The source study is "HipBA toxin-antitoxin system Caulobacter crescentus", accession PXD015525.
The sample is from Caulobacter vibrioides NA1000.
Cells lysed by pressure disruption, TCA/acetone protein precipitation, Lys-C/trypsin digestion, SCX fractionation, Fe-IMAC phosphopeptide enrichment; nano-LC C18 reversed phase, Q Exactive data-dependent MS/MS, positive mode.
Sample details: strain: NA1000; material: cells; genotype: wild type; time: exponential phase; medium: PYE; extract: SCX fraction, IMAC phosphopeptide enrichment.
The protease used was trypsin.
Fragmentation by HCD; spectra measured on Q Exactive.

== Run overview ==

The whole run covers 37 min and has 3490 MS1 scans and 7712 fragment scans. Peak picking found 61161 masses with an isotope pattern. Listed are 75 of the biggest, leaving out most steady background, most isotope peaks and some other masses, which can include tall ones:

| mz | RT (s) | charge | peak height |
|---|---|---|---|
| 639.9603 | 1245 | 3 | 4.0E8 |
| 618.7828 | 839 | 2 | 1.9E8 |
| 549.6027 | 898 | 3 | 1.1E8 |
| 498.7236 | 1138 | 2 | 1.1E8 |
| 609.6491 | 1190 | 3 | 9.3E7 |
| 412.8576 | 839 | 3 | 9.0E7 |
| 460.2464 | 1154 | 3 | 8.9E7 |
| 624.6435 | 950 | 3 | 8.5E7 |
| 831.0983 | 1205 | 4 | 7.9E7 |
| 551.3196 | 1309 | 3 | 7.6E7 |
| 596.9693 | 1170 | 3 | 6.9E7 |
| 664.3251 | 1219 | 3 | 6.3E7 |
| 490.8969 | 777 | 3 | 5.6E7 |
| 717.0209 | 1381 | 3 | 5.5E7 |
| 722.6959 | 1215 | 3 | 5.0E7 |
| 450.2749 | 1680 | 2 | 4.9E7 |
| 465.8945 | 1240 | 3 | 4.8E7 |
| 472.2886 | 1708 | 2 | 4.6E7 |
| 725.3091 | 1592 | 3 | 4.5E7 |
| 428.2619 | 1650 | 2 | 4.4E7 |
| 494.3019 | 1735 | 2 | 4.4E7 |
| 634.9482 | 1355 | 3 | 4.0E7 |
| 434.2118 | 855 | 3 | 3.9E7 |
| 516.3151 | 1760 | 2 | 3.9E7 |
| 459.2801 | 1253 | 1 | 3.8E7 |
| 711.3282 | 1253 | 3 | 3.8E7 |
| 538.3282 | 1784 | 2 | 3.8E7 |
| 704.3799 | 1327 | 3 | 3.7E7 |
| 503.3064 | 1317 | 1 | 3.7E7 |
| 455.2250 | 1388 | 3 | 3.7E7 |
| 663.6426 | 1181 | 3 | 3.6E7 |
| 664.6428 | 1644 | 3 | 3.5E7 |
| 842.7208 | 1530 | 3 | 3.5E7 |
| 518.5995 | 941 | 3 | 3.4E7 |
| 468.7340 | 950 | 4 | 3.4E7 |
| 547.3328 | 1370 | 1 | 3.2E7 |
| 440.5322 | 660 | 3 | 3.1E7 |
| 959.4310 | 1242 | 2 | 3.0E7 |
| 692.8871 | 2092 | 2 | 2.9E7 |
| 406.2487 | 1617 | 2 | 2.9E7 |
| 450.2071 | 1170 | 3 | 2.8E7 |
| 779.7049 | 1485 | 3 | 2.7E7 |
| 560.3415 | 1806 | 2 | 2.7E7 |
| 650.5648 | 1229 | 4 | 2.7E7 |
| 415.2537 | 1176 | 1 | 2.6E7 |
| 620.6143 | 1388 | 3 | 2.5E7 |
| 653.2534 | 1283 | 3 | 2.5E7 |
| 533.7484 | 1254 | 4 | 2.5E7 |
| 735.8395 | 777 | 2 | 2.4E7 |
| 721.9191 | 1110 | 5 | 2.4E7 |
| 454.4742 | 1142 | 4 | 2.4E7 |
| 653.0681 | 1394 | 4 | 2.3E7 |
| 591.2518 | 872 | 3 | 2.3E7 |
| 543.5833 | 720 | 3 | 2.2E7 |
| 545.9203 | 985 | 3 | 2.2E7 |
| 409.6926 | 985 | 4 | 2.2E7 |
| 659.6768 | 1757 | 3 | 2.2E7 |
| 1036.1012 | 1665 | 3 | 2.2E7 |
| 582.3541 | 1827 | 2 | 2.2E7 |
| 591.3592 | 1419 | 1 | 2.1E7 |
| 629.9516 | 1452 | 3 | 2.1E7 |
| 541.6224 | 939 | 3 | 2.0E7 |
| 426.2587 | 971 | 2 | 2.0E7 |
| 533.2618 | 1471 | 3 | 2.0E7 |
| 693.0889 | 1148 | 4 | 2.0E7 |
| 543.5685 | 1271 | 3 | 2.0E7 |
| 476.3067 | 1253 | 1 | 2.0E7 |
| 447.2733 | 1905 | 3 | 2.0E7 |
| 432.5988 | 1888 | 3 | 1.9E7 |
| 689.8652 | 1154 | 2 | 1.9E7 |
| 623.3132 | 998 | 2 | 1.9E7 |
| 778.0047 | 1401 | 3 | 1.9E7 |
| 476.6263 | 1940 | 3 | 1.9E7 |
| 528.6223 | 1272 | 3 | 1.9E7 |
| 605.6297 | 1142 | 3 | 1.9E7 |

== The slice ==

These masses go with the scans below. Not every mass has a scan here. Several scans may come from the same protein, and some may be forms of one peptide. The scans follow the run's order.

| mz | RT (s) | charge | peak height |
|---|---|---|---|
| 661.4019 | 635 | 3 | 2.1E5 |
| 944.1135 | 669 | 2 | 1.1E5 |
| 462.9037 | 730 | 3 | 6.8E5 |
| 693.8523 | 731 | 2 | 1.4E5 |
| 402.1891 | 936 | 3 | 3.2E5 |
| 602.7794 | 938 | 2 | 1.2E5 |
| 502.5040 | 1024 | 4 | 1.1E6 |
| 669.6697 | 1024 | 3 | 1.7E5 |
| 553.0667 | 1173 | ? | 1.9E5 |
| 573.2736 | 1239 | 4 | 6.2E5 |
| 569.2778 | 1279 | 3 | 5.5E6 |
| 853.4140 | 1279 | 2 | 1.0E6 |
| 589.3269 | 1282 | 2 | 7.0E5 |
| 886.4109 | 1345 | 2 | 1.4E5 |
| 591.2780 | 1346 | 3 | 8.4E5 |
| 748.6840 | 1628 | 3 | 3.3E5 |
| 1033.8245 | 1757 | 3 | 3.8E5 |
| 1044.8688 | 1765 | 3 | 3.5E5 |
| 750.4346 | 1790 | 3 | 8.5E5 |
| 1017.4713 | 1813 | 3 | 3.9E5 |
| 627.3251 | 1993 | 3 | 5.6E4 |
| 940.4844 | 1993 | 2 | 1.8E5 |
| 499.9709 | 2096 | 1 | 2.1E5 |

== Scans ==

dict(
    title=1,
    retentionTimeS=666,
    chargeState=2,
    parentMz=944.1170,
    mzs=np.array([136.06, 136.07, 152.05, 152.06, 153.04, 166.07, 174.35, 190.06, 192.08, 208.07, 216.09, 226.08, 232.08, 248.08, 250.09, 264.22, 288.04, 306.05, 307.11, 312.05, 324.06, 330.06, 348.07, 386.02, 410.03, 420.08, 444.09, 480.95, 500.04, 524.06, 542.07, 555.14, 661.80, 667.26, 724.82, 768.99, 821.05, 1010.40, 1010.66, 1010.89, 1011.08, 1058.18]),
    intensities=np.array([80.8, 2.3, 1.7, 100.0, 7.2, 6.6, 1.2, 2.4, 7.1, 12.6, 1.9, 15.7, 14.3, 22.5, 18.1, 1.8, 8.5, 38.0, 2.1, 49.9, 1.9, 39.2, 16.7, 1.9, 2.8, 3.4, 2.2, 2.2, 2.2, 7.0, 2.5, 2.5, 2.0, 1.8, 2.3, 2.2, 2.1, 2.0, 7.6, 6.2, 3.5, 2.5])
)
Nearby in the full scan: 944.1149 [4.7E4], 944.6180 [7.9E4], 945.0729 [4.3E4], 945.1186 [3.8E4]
Plausible peptides: unidentified

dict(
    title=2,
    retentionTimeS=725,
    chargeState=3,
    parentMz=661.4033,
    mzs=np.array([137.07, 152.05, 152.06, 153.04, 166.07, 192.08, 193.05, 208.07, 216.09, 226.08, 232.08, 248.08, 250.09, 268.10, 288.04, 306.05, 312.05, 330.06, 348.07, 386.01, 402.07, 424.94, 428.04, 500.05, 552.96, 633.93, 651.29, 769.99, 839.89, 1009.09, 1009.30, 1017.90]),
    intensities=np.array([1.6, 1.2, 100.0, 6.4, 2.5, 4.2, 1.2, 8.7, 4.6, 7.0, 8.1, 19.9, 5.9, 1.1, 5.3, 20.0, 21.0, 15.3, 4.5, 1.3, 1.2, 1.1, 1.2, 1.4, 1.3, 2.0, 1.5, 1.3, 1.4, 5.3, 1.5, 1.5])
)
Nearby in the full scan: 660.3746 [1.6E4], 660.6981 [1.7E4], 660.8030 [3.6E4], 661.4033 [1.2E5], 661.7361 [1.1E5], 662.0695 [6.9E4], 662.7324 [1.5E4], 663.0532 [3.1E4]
Plausible peptides: no peptide assigned

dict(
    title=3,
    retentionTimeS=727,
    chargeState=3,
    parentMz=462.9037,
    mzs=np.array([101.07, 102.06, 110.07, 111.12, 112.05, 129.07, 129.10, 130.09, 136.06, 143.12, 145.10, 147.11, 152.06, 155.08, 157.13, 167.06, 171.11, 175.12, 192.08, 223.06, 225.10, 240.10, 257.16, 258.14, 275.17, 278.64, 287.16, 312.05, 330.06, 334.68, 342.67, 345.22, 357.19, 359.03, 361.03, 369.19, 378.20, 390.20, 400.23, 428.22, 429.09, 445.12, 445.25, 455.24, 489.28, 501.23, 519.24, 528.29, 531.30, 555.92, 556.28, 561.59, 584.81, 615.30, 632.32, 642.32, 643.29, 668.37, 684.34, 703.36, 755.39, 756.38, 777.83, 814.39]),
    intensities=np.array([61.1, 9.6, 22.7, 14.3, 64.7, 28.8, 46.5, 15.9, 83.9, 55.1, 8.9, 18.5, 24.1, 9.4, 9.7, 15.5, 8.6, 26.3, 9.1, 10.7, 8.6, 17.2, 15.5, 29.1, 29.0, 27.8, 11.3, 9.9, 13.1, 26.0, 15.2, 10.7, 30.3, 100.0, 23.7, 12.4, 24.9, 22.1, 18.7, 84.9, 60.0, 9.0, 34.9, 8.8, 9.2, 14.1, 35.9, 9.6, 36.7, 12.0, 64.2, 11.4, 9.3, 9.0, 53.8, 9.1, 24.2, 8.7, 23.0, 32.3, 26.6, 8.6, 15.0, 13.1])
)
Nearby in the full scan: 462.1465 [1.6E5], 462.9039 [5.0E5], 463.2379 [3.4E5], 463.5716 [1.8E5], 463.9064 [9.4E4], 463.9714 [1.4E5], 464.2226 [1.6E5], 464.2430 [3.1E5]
Plausible peptides:
1. REAAQQALEDQK 99%
Matched peaks:
m/z 101.07: imm Q
m/z 102.06: imm E
m/z 129.10: y1-H2O
m/z 130.09: y1-NH3
m/z 147.11: y1
m/z 257.16: y2-H2O
m/z 258.14: y2-NH3
m/z 275.17: y2
m/z 278.64: b5++
m/z 342.67: b6++
m/z 357.19: b3
m/z 369.19: b7-H2O++
m/z 378.20: b7++
m/z 390.20: y3
m/z 400.23: a4
m/z 428.22: b4
m/z 501.23: y4-H2O
m/z 519.24: y4
m/z 528.29: a5
m/z 556.28: b5
m/z 615.30: y5-NH3
m/z 632.32: y5
m/z 684.34: b6
m/z 703.36: y6
m/z 755.39: b7
m/z 814.39: y7-NH3

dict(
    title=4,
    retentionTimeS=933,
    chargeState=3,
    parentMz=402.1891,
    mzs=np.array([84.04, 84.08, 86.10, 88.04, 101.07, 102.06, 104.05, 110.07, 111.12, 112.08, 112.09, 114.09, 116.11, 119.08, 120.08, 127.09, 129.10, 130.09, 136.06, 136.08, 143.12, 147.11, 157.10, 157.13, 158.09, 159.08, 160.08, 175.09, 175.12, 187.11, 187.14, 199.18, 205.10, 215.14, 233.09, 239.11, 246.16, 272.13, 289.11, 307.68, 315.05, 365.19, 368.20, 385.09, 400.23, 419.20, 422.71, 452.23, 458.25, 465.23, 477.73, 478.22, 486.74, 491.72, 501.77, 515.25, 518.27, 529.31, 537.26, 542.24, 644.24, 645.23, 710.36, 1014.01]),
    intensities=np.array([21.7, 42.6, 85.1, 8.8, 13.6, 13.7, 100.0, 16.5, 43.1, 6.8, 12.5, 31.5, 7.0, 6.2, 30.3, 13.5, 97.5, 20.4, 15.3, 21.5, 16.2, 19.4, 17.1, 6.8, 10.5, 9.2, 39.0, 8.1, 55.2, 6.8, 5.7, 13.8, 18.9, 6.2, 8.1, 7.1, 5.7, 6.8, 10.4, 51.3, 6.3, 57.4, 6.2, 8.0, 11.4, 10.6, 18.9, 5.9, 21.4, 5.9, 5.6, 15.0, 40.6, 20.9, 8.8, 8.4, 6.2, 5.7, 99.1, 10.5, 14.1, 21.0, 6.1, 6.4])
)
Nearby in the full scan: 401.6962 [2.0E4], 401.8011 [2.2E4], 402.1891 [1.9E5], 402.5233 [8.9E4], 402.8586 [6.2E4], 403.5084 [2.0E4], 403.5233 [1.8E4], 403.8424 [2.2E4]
Plausible peptides:
1. MTQDDRPWR 99%
Matched peaks:
m/z 84.04: imm Q-NH3
m/z 88.04: imm D
m/z 101.07: imm Q
m/z 104.05: imm M
m/z 112.09: imm R-NH3
m/z 158.09: y1-NH3
m/z 175.12: y1
m/z 205.10: a2
m/z 233.09: b2
m/z 307.68: y4++
m/z 365.19: y5++
m/z 422.71: y6++
m/z 458.25: y3
m/z 477.73: y7-H2O++
m/z 478.22: y7-NH3++
m/z 486.74: y7++
m/z 537.26: y8++

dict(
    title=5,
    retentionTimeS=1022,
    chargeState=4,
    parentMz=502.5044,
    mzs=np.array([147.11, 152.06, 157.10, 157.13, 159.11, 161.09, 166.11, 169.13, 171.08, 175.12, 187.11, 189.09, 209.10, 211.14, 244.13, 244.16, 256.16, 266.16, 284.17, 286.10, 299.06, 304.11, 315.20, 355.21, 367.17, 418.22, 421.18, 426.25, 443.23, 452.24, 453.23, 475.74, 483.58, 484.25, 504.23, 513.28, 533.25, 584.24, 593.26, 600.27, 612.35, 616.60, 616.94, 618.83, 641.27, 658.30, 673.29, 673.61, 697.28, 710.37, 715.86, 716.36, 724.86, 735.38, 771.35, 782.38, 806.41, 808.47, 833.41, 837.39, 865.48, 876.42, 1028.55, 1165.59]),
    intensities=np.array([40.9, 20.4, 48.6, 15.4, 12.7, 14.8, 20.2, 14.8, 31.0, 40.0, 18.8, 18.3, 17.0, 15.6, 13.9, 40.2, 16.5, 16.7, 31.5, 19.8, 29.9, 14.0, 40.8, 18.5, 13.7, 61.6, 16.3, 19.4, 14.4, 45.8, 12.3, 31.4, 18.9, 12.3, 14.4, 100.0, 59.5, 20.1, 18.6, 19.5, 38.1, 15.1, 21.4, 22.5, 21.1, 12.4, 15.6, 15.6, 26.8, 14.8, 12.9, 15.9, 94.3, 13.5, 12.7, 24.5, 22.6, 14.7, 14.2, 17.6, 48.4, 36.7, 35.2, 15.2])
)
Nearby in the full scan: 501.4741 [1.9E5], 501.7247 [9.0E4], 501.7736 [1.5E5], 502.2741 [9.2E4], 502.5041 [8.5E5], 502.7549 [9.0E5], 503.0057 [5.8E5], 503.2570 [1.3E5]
Plausible peptides:
1. VGVSTDPDAHYGPVVSAAHK 99%
Matched peaks:
m/z 147.11: y1
m/z 157.10: b2
m/z 159.11: internal-VS-CO
m/z 161.09: internal-ST-CO
m/z 171.08: internal-ST-H2O
m/z 187.11: internal-VS
m/z 189.09: internal-ST
m/z 209.10: internal-AH
m/z 244.13: internal-GVS
m/z 256.16: b3
m/z 266.16: y2-H2O
m/z 284.17: y2
m/z 286.10: internal-STD-H2O
m/z 304.11: internal-STD
m/z 355.21: y3
m/z 367.17: internal-SAAH
m/z 421.18: internal-PDAH
m/z 426.25: y4
m/z 483.58: y14+++
m/z 513.28: y5
m/z 584.24: internal-PDAHY
m/z 600.27: b12++
m/z 612.35: y6
m/z 618.83: y12++
m/z 715.86: y14-H2O++
m/z 716.36: y14-NH3++
m/z 724.86: y14++
m/z 771.35: b8
m/z 782.38: y15++
m/z 808.47: y8
m/z 865.48: y9
m/z 876.42: y17++
m/z 1028.55: y10
m/z 1165.59: y11

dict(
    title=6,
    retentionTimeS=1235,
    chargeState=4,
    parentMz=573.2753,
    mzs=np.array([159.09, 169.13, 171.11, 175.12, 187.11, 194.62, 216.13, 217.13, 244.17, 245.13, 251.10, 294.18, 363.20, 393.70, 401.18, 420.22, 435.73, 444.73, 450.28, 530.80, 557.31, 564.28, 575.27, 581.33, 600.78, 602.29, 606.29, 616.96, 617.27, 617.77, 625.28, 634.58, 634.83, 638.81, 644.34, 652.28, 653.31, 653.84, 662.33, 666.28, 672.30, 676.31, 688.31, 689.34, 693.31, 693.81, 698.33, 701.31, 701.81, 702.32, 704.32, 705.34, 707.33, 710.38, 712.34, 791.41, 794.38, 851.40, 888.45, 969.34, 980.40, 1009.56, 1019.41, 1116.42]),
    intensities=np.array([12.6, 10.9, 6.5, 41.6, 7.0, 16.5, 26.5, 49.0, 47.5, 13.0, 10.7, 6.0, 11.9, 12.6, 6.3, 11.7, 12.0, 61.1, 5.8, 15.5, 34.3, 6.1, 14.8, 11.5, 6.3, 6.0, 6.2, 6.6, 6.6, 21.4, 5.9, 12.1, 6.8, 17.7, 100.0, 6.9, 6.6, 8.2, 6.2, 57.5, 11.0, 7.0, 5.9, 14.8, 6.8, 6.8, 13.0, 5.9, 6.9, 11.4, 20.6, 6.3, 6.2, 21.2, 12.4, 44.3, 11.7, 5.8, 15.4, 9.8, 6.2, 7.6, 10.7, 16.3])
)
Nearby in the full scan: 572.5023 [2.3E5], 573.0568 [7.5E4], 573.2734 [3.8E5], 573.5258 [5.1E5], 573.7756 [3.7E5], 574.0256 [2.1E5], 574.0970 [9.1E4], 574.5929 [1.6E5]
Plausible peptides: no reliable match

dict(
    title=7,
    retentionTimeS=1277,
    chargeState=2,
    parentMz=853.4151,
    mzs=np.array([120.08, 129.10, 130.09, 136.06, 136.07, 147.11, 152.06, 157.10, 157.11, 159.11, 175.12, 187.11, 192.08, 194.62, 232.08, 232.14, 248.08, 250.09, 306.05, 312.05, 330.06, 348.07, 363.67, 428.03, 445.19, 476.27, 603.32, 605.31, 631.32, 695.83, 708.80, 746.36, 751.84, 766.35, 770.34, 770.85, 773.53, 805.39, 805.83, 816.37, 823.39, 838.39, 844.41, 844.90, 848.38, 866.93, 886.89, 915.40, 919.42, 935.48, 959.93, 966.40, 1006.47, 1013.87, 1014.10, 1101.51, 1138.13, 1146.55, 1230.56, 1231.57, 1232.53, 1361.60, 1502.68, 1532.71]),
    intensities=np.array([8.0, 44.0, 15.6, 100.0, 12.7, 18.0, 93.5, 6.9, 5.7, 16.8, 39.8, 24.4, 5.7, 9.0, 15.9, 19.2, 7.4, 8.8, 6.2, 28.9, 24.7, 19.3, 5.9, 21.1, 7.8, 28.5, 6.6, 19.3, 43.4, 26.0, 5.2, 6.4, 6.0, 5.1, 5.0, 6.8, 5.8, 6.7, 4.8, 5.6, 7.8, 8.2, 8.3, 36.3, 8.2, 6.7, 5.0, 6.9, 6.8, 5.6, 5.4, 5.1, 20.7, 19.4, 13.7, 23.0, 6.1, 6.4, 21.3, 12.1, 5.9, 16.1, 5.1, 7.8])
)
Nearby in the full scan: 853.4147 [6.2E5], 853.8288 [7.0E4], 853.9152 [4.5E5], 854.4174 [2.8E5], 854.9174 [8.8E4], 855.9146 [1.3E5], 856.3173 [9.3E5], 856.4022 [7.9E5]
Plausible peptides:
1. SVEEVRSNAEEMLGR 99%
Matched peaks:
m/z 157.11: y1-H2O
m/z 159.11: a2
m/z 175.12: y1
m/z 187.11: b2
m/z 232.14: y2
m/z 445.19: b4
m/z 476.27: y4
m/z 605.31: y5
m/z 631.32: y11++
m/z 695.83: y12++
m/z 751.84: y13-NH3++
m/z 766.35: b14++
m/z 805.39: y7
m/z 844.41: parent-H2O++
m/z 844.90: parent-NH3++
m/z 919.42: y8
m/z 1006.47: y9
m/z 1101.51: b10
m/z 1230.56: b11
m/z 1361.60: b12
m/z 1502.68: y13-NH3

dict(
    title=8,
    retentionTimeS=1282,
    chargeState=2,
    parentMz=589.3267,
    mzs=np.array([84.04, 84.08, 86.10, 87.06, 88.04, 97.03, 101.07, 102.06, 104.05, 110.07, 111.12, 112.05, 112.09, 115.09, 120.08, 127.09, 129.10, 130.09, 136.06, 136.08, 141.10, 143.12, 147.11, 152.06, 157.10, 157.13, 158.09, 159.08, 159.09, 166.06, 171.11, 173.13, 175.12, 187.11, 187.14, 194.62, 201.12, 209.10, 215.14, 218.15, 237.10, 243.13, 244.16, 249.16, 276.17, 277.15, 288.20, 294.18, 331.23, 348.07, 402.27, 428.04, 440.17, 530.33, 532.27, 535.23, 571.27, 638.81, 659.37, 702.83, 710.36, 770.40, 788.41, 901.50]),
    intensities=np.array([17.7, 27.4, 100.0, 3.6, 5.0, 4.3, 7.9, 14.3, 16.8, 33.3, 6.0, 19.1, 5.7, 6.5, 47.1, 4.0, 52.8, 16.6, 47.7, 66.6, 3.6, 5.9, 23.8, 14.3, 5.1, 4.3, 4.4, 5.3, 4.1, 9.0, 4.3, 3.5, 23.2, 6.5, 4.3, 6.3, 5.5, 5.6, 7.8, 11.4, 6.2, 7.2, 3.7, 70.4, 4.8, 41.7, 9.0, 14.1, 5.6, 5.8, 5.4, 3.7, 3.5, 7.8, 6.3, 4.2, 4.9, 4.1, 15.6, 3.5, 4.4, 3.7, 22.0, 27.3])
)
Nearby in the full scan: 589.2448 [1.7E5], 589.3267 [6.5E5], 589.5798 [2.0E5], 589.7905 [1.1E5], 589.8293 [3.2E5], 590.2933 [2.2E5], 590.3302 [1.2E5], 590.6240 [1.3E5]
Plausible peptides:
1. LYIEEGAAIAK 99%
Matched peaks:
m/z 84.04: imm E-H2O
m/z 84.08: imm K-NH3
m/z 86.10: imm L/I
m/z 102.06: imm E
m/z 129.10: y1-H2O
m/z 130.09: y1-NH3
m/z 136.08: imm Y
m/z 147.11: y1
m/z 201.12: y2-NH3
m/z 215.14: internal-IE-CO
m/z 218.15: y2
m/z 243.13: internal-IE
m/z 249.16: a2
m/z 277.15: b2
m/z 331.23: y3
m/z 402.27: y4
m/z 530.33: y6
m/z 659.37: y7
m/z 770.40: y8-H2O
m/z 788.41: y8
m/z 901.50: y9

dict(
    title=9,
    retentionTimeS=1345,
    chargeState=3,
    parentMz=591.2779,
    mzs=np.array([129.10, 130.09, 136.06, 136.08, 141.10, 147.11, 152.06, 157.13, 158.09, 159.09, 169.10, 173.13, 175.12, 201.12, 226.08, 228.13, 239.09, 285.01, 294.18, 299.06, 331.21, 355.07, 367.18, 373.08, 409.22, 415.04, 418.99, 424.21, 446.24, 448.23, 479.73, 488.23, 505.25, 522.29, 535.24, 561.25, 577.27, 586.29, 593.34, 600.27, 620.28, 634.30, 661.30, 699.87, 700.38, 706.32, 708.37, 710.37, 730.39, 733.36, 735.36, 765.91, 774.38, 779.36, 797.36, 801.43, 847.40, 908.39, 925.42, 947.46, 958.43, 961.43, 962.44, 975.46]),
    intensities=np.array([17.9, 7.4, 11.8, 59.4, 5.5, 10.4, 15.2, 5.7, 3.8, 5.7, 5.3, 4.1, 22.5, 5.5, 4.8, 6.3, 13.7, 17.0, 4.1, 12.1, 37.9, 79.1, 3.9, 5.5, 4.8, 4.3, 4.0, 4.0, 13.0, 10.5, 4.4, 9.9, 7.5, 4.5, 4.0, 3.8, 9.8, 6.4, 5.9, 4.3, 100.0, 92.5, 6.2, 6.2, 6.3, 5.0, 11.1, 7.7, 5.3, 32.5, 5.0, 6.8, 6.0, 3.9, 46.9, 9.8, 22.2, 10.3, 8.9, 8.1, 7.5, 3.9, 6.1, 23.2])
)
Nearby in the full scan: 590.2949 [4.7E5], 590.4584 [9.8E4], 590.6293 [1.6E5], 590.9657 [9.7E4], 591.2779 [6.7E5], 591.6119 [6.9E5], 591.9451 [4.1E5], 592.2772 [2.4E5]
Plausible peptides:
1. RSGFGDLNQYGMDGVR 99%
Matched peaks:
m/z 136.08: imm Y
m/z 158.09: y1-NH3
m/z 175.12: y1
m/z 228.13: internal-LN
m/z 331.21: y3
m/z 367.18: b7++
m/z 424.21: b8++
m/z 446.24: y4
m/z 448.23: b4
m/z 479.73: b9-NH3++
m/z 488.23: b9++
m/z 505.25: b5
m/z 561.25: b10-NH3++
m/z 577.27: y5
m/z 620.28: b6
m/z 634.30: y6
m/z 733.36: b7
m/z 797.36: y7
m/z 847.40: b8
m/z 908.39: y8-NH3
m/z 925.42: y8
m/z 947.46: a9
m/z 958.43: b9-NH3
m/z 975.46: b9
Looks chimeric with: LSDRNPDYVDALYAR (3+, m/z 589.96): b2 201.12, y3 409.22, y5 593.34, y6 708.37, b8 961.43

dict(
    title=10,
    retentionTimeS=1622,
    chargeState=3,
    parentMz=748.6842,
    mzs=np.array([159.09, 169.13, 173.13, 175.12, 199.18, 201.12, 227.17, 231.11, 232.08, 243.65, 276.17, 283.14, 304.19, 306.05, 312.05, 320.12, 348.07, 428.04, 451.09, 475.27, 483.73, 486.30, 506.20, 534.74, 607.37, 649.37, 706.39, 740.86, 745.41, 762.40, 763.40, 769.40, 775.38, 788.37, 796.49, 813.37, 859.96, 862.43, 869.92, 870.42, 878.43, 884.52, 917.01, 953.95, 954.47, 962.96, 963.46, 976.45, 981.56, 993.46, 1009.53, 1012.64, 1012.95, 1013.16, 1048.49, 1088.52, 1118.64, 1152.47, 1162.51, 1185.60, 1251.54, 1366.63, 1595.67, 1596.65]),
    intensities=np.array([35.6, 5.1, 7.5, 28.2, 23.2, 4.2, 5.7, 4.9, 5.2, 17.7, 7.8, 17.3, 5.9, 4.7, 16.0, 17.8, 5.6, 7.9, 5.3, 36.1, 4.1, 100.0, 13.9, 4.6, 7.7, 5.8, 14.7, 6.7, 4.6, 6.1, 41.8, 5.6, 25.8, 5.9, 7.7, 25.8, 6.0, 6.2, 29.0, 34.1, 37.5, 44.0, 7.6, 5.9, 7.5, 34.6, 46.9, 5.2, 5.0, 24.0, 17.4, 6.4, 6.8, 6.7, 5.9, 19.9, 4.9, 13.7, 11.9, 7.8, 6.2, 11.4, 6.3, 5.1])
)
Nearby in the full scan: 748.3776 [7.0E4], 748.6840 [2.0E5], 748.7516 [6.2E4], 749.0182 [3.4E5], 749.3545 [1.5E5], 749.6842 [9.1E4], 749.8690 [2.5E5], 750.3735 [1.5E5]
Plausible peptides:
1. DGFWIRPSEYDDGGYPITR 99%
Matched peaks:
m/z 159.09: imm W
m/z 175.12: y1
m/z 243.65: y4++
m/z 276.17: y2
m/z 320.12: b3
m/z 486.30: y4
m/z 506.20: b4
m/z 649.37: y5
m/z 706.39: y6
m/z 763.40: y7
m/z 775.38: b6
m/z 813.37: y14++
m/z 869.92: y15++
m/z 878.43: y8
m/z 953.95: y16-H2O++
m/z 962.96: y16++
m/z 963.46: y16++ iso1
m/z 976.45: y9-NH3
m/z 993.46: y9
m/z 1088.52: b9
m/z 1595.67: b14

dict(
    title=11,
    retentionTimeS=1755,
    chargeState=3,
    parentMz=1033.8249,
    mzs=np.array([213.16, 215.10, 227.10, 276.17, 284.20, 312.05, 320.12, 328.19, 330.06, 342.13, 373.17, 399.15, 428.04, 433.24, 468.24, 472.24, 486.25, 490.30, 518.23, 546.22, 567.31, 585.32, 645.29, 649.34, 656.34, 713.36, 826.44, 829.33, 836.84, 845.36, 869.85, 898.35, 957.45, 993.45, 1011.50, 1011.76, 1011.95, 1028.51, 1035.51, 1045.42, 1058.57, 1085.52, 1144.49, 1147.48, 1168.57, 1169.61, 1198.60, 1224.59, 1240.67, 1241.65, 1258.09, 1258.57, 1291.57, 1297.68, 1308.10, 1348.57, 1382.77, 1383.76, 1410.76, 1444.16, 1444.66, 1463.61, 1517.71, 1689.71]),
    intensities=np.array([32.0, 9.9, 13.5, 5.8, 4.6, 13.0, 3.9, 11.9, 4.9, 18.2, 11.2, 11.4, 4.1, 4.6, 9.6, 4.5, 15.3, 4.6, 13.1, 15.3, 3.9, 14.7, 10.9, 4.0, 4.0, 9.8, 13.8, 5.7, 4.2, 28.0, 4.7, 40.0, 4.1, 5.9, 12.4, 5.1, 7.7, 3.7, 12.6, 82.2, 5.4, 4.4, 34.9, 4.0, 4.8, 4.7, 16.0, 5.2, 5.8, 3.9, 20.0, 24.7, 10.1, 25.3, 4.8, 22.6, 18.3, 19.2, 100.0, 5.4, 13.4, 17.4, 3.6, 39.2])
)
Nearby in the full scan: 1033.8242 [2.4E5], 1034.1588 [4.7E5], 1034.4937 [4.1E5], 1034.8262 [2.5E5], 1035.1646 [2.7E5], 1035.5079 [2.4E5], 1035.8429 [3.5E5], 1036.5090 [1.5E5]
Plausible peptides: not identified

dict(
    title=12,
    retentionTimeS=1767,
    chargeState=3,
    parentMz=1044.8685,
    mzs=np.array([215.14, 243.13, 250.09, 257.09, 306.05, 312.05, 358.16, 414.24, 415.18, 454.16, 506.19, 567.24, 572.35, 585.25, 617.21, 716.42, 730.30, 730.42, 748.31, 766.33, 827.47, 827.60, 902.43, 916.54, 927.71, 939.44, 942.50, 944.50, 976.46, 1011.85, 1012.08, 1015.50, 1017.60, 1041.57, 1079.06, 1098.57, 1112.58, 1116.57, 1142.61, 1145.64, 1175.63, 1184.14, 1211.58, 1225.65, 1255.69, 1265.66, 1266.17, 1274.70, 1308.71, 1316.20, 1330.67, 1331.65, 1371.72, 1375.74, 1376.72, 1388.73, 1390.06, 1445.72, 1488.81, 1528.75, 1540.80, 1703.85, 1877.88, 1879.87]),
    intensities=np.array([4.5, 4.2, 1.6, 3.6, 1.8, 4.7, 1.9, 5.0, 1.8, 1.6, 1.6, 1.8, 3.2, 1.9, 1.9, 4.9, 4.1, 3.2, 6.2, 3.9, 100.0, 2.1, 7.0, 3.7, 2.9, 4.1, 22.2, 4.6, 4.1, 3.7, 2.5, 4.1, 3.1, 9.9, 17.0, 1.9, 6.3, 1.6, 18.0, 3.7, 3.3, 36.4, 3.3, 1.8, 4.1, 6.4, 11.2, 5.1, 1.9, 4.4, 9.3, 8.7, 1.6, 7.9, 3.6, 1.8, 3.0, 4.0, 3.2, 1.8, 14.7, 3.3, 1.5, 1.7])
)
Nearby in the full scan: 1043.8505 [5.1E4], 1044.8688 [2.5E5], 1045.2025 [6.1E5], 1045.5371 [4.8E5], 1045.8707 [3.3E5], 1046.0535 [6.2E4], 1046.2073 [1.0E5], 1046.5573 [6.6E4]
Plausible peptides:
1. LEDGSTYPIPGRLEFSDITVDPGTGAVGLR 99%
Matched peaks:
m/z 215.14: a2
m/z 243.13: b2
m/z 358.16: b3
m/z 414.24: y9++
m/z 415.18: b4
m/z 572.35: y6
m/z 585.25: b6-H2O
m/z 730.42: y8
m/z 748.31: b7-H2O
m/z 766.33: b7
m/z 827.47: y9
m/z 939.44: b17++
m/z 942.50: y10
m/z 976.46: b9
m/z 1041.57: y11
m/z 1079.06: y21++
m/z 1142.61: y12
m/z 1175.63: y23-NH3++
m/z 1184.14: y23++
m/z 1255.69: y13
m/z 1265.66: y24++
m/z 1266.17: y24++ iso1
m/z 1316.20: y25++
m/z 1445.72: y28++
m/z 1528.75: b14
m/z 1877.88: b17

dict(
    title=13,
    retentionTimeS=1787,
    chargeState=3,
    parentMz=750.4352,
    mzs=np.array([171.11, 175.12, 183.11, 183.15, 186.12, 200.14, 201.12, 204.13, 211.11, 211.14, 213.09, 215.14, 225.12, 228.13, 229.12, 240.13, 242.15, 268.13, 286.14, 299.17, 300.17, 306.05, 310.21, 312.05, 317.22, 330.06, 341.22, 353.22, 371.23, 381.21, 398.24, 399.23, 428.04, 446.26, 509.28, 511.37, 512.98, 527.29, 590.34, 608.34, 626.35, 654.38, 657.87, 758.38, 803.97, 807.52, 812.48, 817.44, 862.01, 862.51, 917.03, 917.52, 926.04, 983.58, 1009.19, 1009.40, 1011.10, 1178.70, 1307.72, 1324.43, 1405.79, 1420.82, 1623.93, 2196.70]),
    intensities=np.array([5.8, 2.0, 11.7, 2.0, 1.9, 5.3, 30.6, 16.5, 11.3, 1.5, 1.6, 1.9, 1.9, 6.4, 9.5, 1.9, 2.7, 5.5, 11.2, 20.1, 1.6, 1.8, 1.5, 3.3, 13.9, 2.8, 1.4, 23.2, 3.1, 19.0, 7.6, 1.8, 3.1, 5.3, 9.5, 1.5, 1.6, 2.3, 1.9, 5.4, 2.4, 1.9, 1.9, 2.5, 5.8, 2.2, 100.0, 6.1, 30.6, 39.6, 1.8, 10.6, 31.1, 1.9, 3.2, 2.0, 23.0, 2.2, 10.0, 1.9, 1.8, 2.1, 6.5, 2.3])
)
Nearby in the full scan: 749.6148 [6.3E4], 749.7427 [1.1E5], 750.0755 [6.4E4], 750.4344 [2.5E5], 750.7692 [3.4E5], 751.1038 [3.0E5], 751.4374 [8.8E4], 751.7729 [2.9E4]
Plausible peptides:
1. EVGLQVPLVVRLEGTNVELGK 99%
Matched peaks:
m/z 171.11: internal-GL
m/z 183.15: internal-PL-CO
m/z 186.12: y2-H2O
m/z 200.14: internal-QV-CO
m/z 201.12: a2
m/z 204.13: y2
m/z 211.11: b2-H2O
m/z 211.14: internal-PL
m/z 228.13: internal-QV
m/z 229.12: b2
m/z 242.15: internal-LQ
m/z 268.13: b3-H2O
m/z 286.14: b3
m/z 299.17: internal-GLQ
m/z 310.21: internal-VPL
m/z 317.22: y3
m/z 341.22: internal-LQV
m/z 371.23: a4
m/z 381.21: b4-H2O
m/z 398.24: internal-VGLQ
m/z 399.23: b4
m/z 446.26: y4
m/z 509.28: b5-H2O
m/z 527.29: b5
m/z 608.34: y11++
m/z 626.35: b6
m/z 657.87: y12++
m/z 803.97: y15-NH3++
m/z 812.48: y15++
m/z 817.44: y8
m/z 862.01: y16++
m/z 862.51: y16++ iso1
m/z 917.03: y17-H2O++
m/z 917.52: y17-NH3++
m/z 926.04: y17++
m/z 1011.10: y19++
m/z 1623.93: y15

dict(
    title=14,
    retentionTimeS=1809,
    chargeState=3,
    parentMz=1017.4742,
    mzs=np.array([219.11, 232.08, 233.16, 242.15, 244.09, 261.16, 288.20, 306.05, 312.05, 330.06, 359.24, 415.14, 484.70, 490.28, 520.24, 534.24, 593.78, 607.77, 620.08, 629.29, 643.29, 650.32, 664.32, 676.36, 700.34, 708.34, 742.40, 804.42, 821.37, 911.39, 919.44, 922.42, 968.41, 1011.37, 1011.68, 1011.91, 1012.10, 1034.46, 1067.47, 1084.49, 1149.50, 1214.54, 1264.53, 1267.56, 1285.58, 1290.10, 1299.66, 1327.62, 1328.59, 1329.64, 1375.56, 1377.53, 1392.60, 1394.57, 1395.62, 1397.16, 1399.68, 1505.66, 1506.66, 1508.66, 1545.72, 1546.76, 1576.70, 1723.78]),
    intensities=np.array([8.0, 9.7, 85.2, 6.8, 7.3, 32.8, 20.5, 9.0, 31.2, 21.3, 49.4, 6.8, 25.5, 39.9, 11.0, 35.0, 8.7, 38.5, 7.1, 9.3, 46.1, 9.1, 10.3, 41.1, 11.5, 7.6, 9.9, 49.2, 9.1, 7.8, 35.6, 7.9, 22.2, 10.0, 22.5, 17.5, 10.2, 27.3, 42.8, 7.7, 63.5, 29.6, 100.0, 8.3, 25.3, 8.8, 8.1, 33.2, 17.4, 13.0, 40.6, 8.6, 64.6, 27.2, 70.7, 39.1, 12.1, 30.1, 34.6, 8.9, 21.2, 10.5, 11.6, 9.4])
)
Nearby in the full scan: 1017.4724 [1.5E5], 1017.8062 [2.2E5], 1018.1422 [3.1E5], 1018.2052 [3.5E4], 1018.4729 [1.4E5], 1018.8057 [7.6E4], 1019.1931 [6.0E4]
Plausible peptides:
1. FLPDSDRPNEGVFALQDDDDQWMALR 99%
Matched peaks:
m/z 219.11: internal-FA
m/z 233.16: a2
m/z 242.15: internal-LQ
m/z 244.09: internal-NE
m/z 261.16: b2
m/z 288.20: y2
m/z 359.24: y3
m/z 415.14: internal-PDSD
m/z 490.28: y4
m/z 664.32: b12++
m/z 676.36: y5
m/z 804.42: y6
m/z 919.44: y7
m/z 1034.46: y8
m/z 1149.50: y9
m/z 1264.53: y10
m/z 1327.62: b12
m/z 1375.56: y11-NH3
m/z 1392.60: y11
m/z 1395.62: y24++
m/z 1505.66: y12
m/z 1506.66: y12 iso1
m/z 1545.72: b14
m/z 1576.70: y13
m/z 1723.78: y14

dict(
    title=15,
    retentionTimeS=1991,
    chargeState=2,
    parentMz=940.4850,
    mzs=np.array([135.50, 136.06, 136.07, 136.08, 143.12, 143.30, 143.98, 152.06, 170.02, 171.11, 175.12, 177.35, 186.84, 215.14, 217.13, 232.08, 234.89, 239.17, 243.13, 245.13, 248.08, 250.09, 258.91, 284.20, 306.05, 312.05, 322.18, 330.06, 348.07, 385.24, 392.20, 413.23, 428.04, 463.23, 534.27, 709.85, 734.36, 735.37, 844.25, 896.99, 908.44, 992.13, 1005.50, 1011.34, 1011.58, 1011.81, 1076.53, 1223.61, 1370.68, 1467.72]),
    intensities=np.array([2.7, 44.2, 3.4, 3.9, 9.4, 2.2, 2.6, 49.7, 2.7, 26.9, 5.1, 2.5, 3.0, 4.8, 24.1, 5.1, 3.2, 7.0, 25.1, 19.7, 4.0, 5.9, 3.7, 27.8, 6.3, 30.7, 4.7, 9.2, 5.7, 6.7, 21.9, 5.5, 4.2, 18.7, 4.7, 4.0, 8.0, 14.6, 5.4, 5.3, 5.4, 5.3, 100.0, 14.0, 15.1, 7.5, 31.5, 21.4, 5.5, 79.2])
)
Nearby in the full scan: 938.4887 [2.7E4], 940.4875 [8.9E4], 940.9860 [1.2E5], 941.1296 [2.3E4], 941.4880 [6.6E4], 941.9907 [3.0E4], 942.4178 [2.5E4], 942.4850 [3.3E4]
Plausible peptides:
1. AVLEPFFAPTLENEFR 99%
Matched peaks:
m/z 143.12: a2
m/z 171.11: b2
m/z 175.12: y1
m/z 215.14: internal-TL
m/z 217.13: internal-PF-CO
m/z 243.13: internal-LE
m/z 245.13: internal-PF
m/z 284.20: b3
m/z 322.18: y2
m/z 385.24: a4
m/z 392.20: internal-PFF
m/z 413.23: b4
m/z 463.23: internal-PFFA
m/z 734.36: y12++
m/z 908.44: y7
m/z 1005.50: y8
m/z 1076.53: y9
m/z 1223.61: y10
m/z 1370.68: y11
m/z 1467.72: y12

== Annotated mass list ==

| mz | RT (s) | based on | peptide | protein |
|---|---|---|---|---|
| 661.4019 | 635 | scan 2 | unlabelled | - |
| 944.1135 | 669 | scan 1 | unlabelled | - |
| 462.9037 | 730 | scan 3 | REAAQQALEDQK | prfB |
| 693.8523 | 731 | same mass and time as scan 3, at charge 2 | REAAQQALEDQK | prfB |
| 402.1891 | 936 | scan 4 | MTQDDRPWR | LasT-family rRNA methylase (A0A0H3CB27) |
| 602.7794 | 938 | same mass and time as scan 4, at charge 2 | MTQDDRPWR | LasT-family rRNA methylase (A0A0H3CB27) |
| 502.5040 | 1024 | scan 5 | VGVSTDPDAHYGPVVSAAHK | iolA |
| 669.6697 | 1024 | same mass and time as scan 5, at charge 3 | VGVSTDPDAHYGPVVSAAHK | iolA |
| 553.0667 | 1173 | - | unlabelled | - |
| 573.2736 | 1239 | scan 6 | unlabelled | - |
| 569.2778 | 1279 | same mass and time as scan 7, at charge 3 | SVEEVRSNAEEMLGR | sucC |
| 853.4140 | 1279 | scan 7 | SVEEVRSNAEEMLGR | sucC |
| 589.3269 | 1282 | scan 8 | LYIEEGAAIAK | sucC |
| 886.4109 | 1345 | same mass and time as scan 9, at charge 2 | RSGFGDLNQYGMDGVR | iolA |
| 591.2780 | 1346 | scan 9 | RSGFGDLNQYGMDGVR | iolA |
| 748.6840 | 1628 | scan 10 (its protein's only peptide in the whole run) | DGFWIRPSEYDDGGYPITR | Palmitoyl-protein thioesterase ABHD10, mitochondrial (A0A0H3C5J8) (rests on one peptide) |
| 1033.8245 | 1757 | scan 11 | unlabelled | - |
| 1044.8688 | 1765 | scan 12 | LEDGSTYPIPGRLEFSDITVDPGTGAVGLR | Periplasmic multidrug efflux lipoprotein (A0A0H3C5Q7) |
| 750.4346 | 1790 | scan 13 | EVGLQVPLVVRLEGTNVELGK | sucC |
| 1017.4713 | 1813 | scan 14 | FLPDSDRPNEGVFALQDDDDQWMALR | hisS |
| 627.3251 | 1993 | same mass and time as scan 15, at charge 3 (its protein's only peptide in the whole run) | AVLEPFFAPTLENEFR | Limonene-1,2-epoxide hydrolase (A0A0H3CC86) (rests on one peptide) |
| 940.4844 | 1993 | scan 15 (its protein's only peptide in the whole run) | AVLEPFFAPTLENEFR | Limonene-1,2-epoxide hydrolase (A0A0H3CC86) (rests on one peptide) |
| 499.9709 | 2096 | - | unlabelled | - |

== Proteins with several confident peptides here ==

- Scans 5 and 9: 2 peptides of methylmalonate-semialdehyde dehydrogenase (CoA acylating) (iolA, A0A0H3C960). These scans cover residues 312-331 and 456-471 of its 500 residues.
- Scans 7, 8 and 13: 3 peptides of Succinate--CoA ligase [ADP-forming] subunit beta (sucC, B8GYZ1). These scans cover residues 75-89, 106-116 and 348-368 of its 399 residues.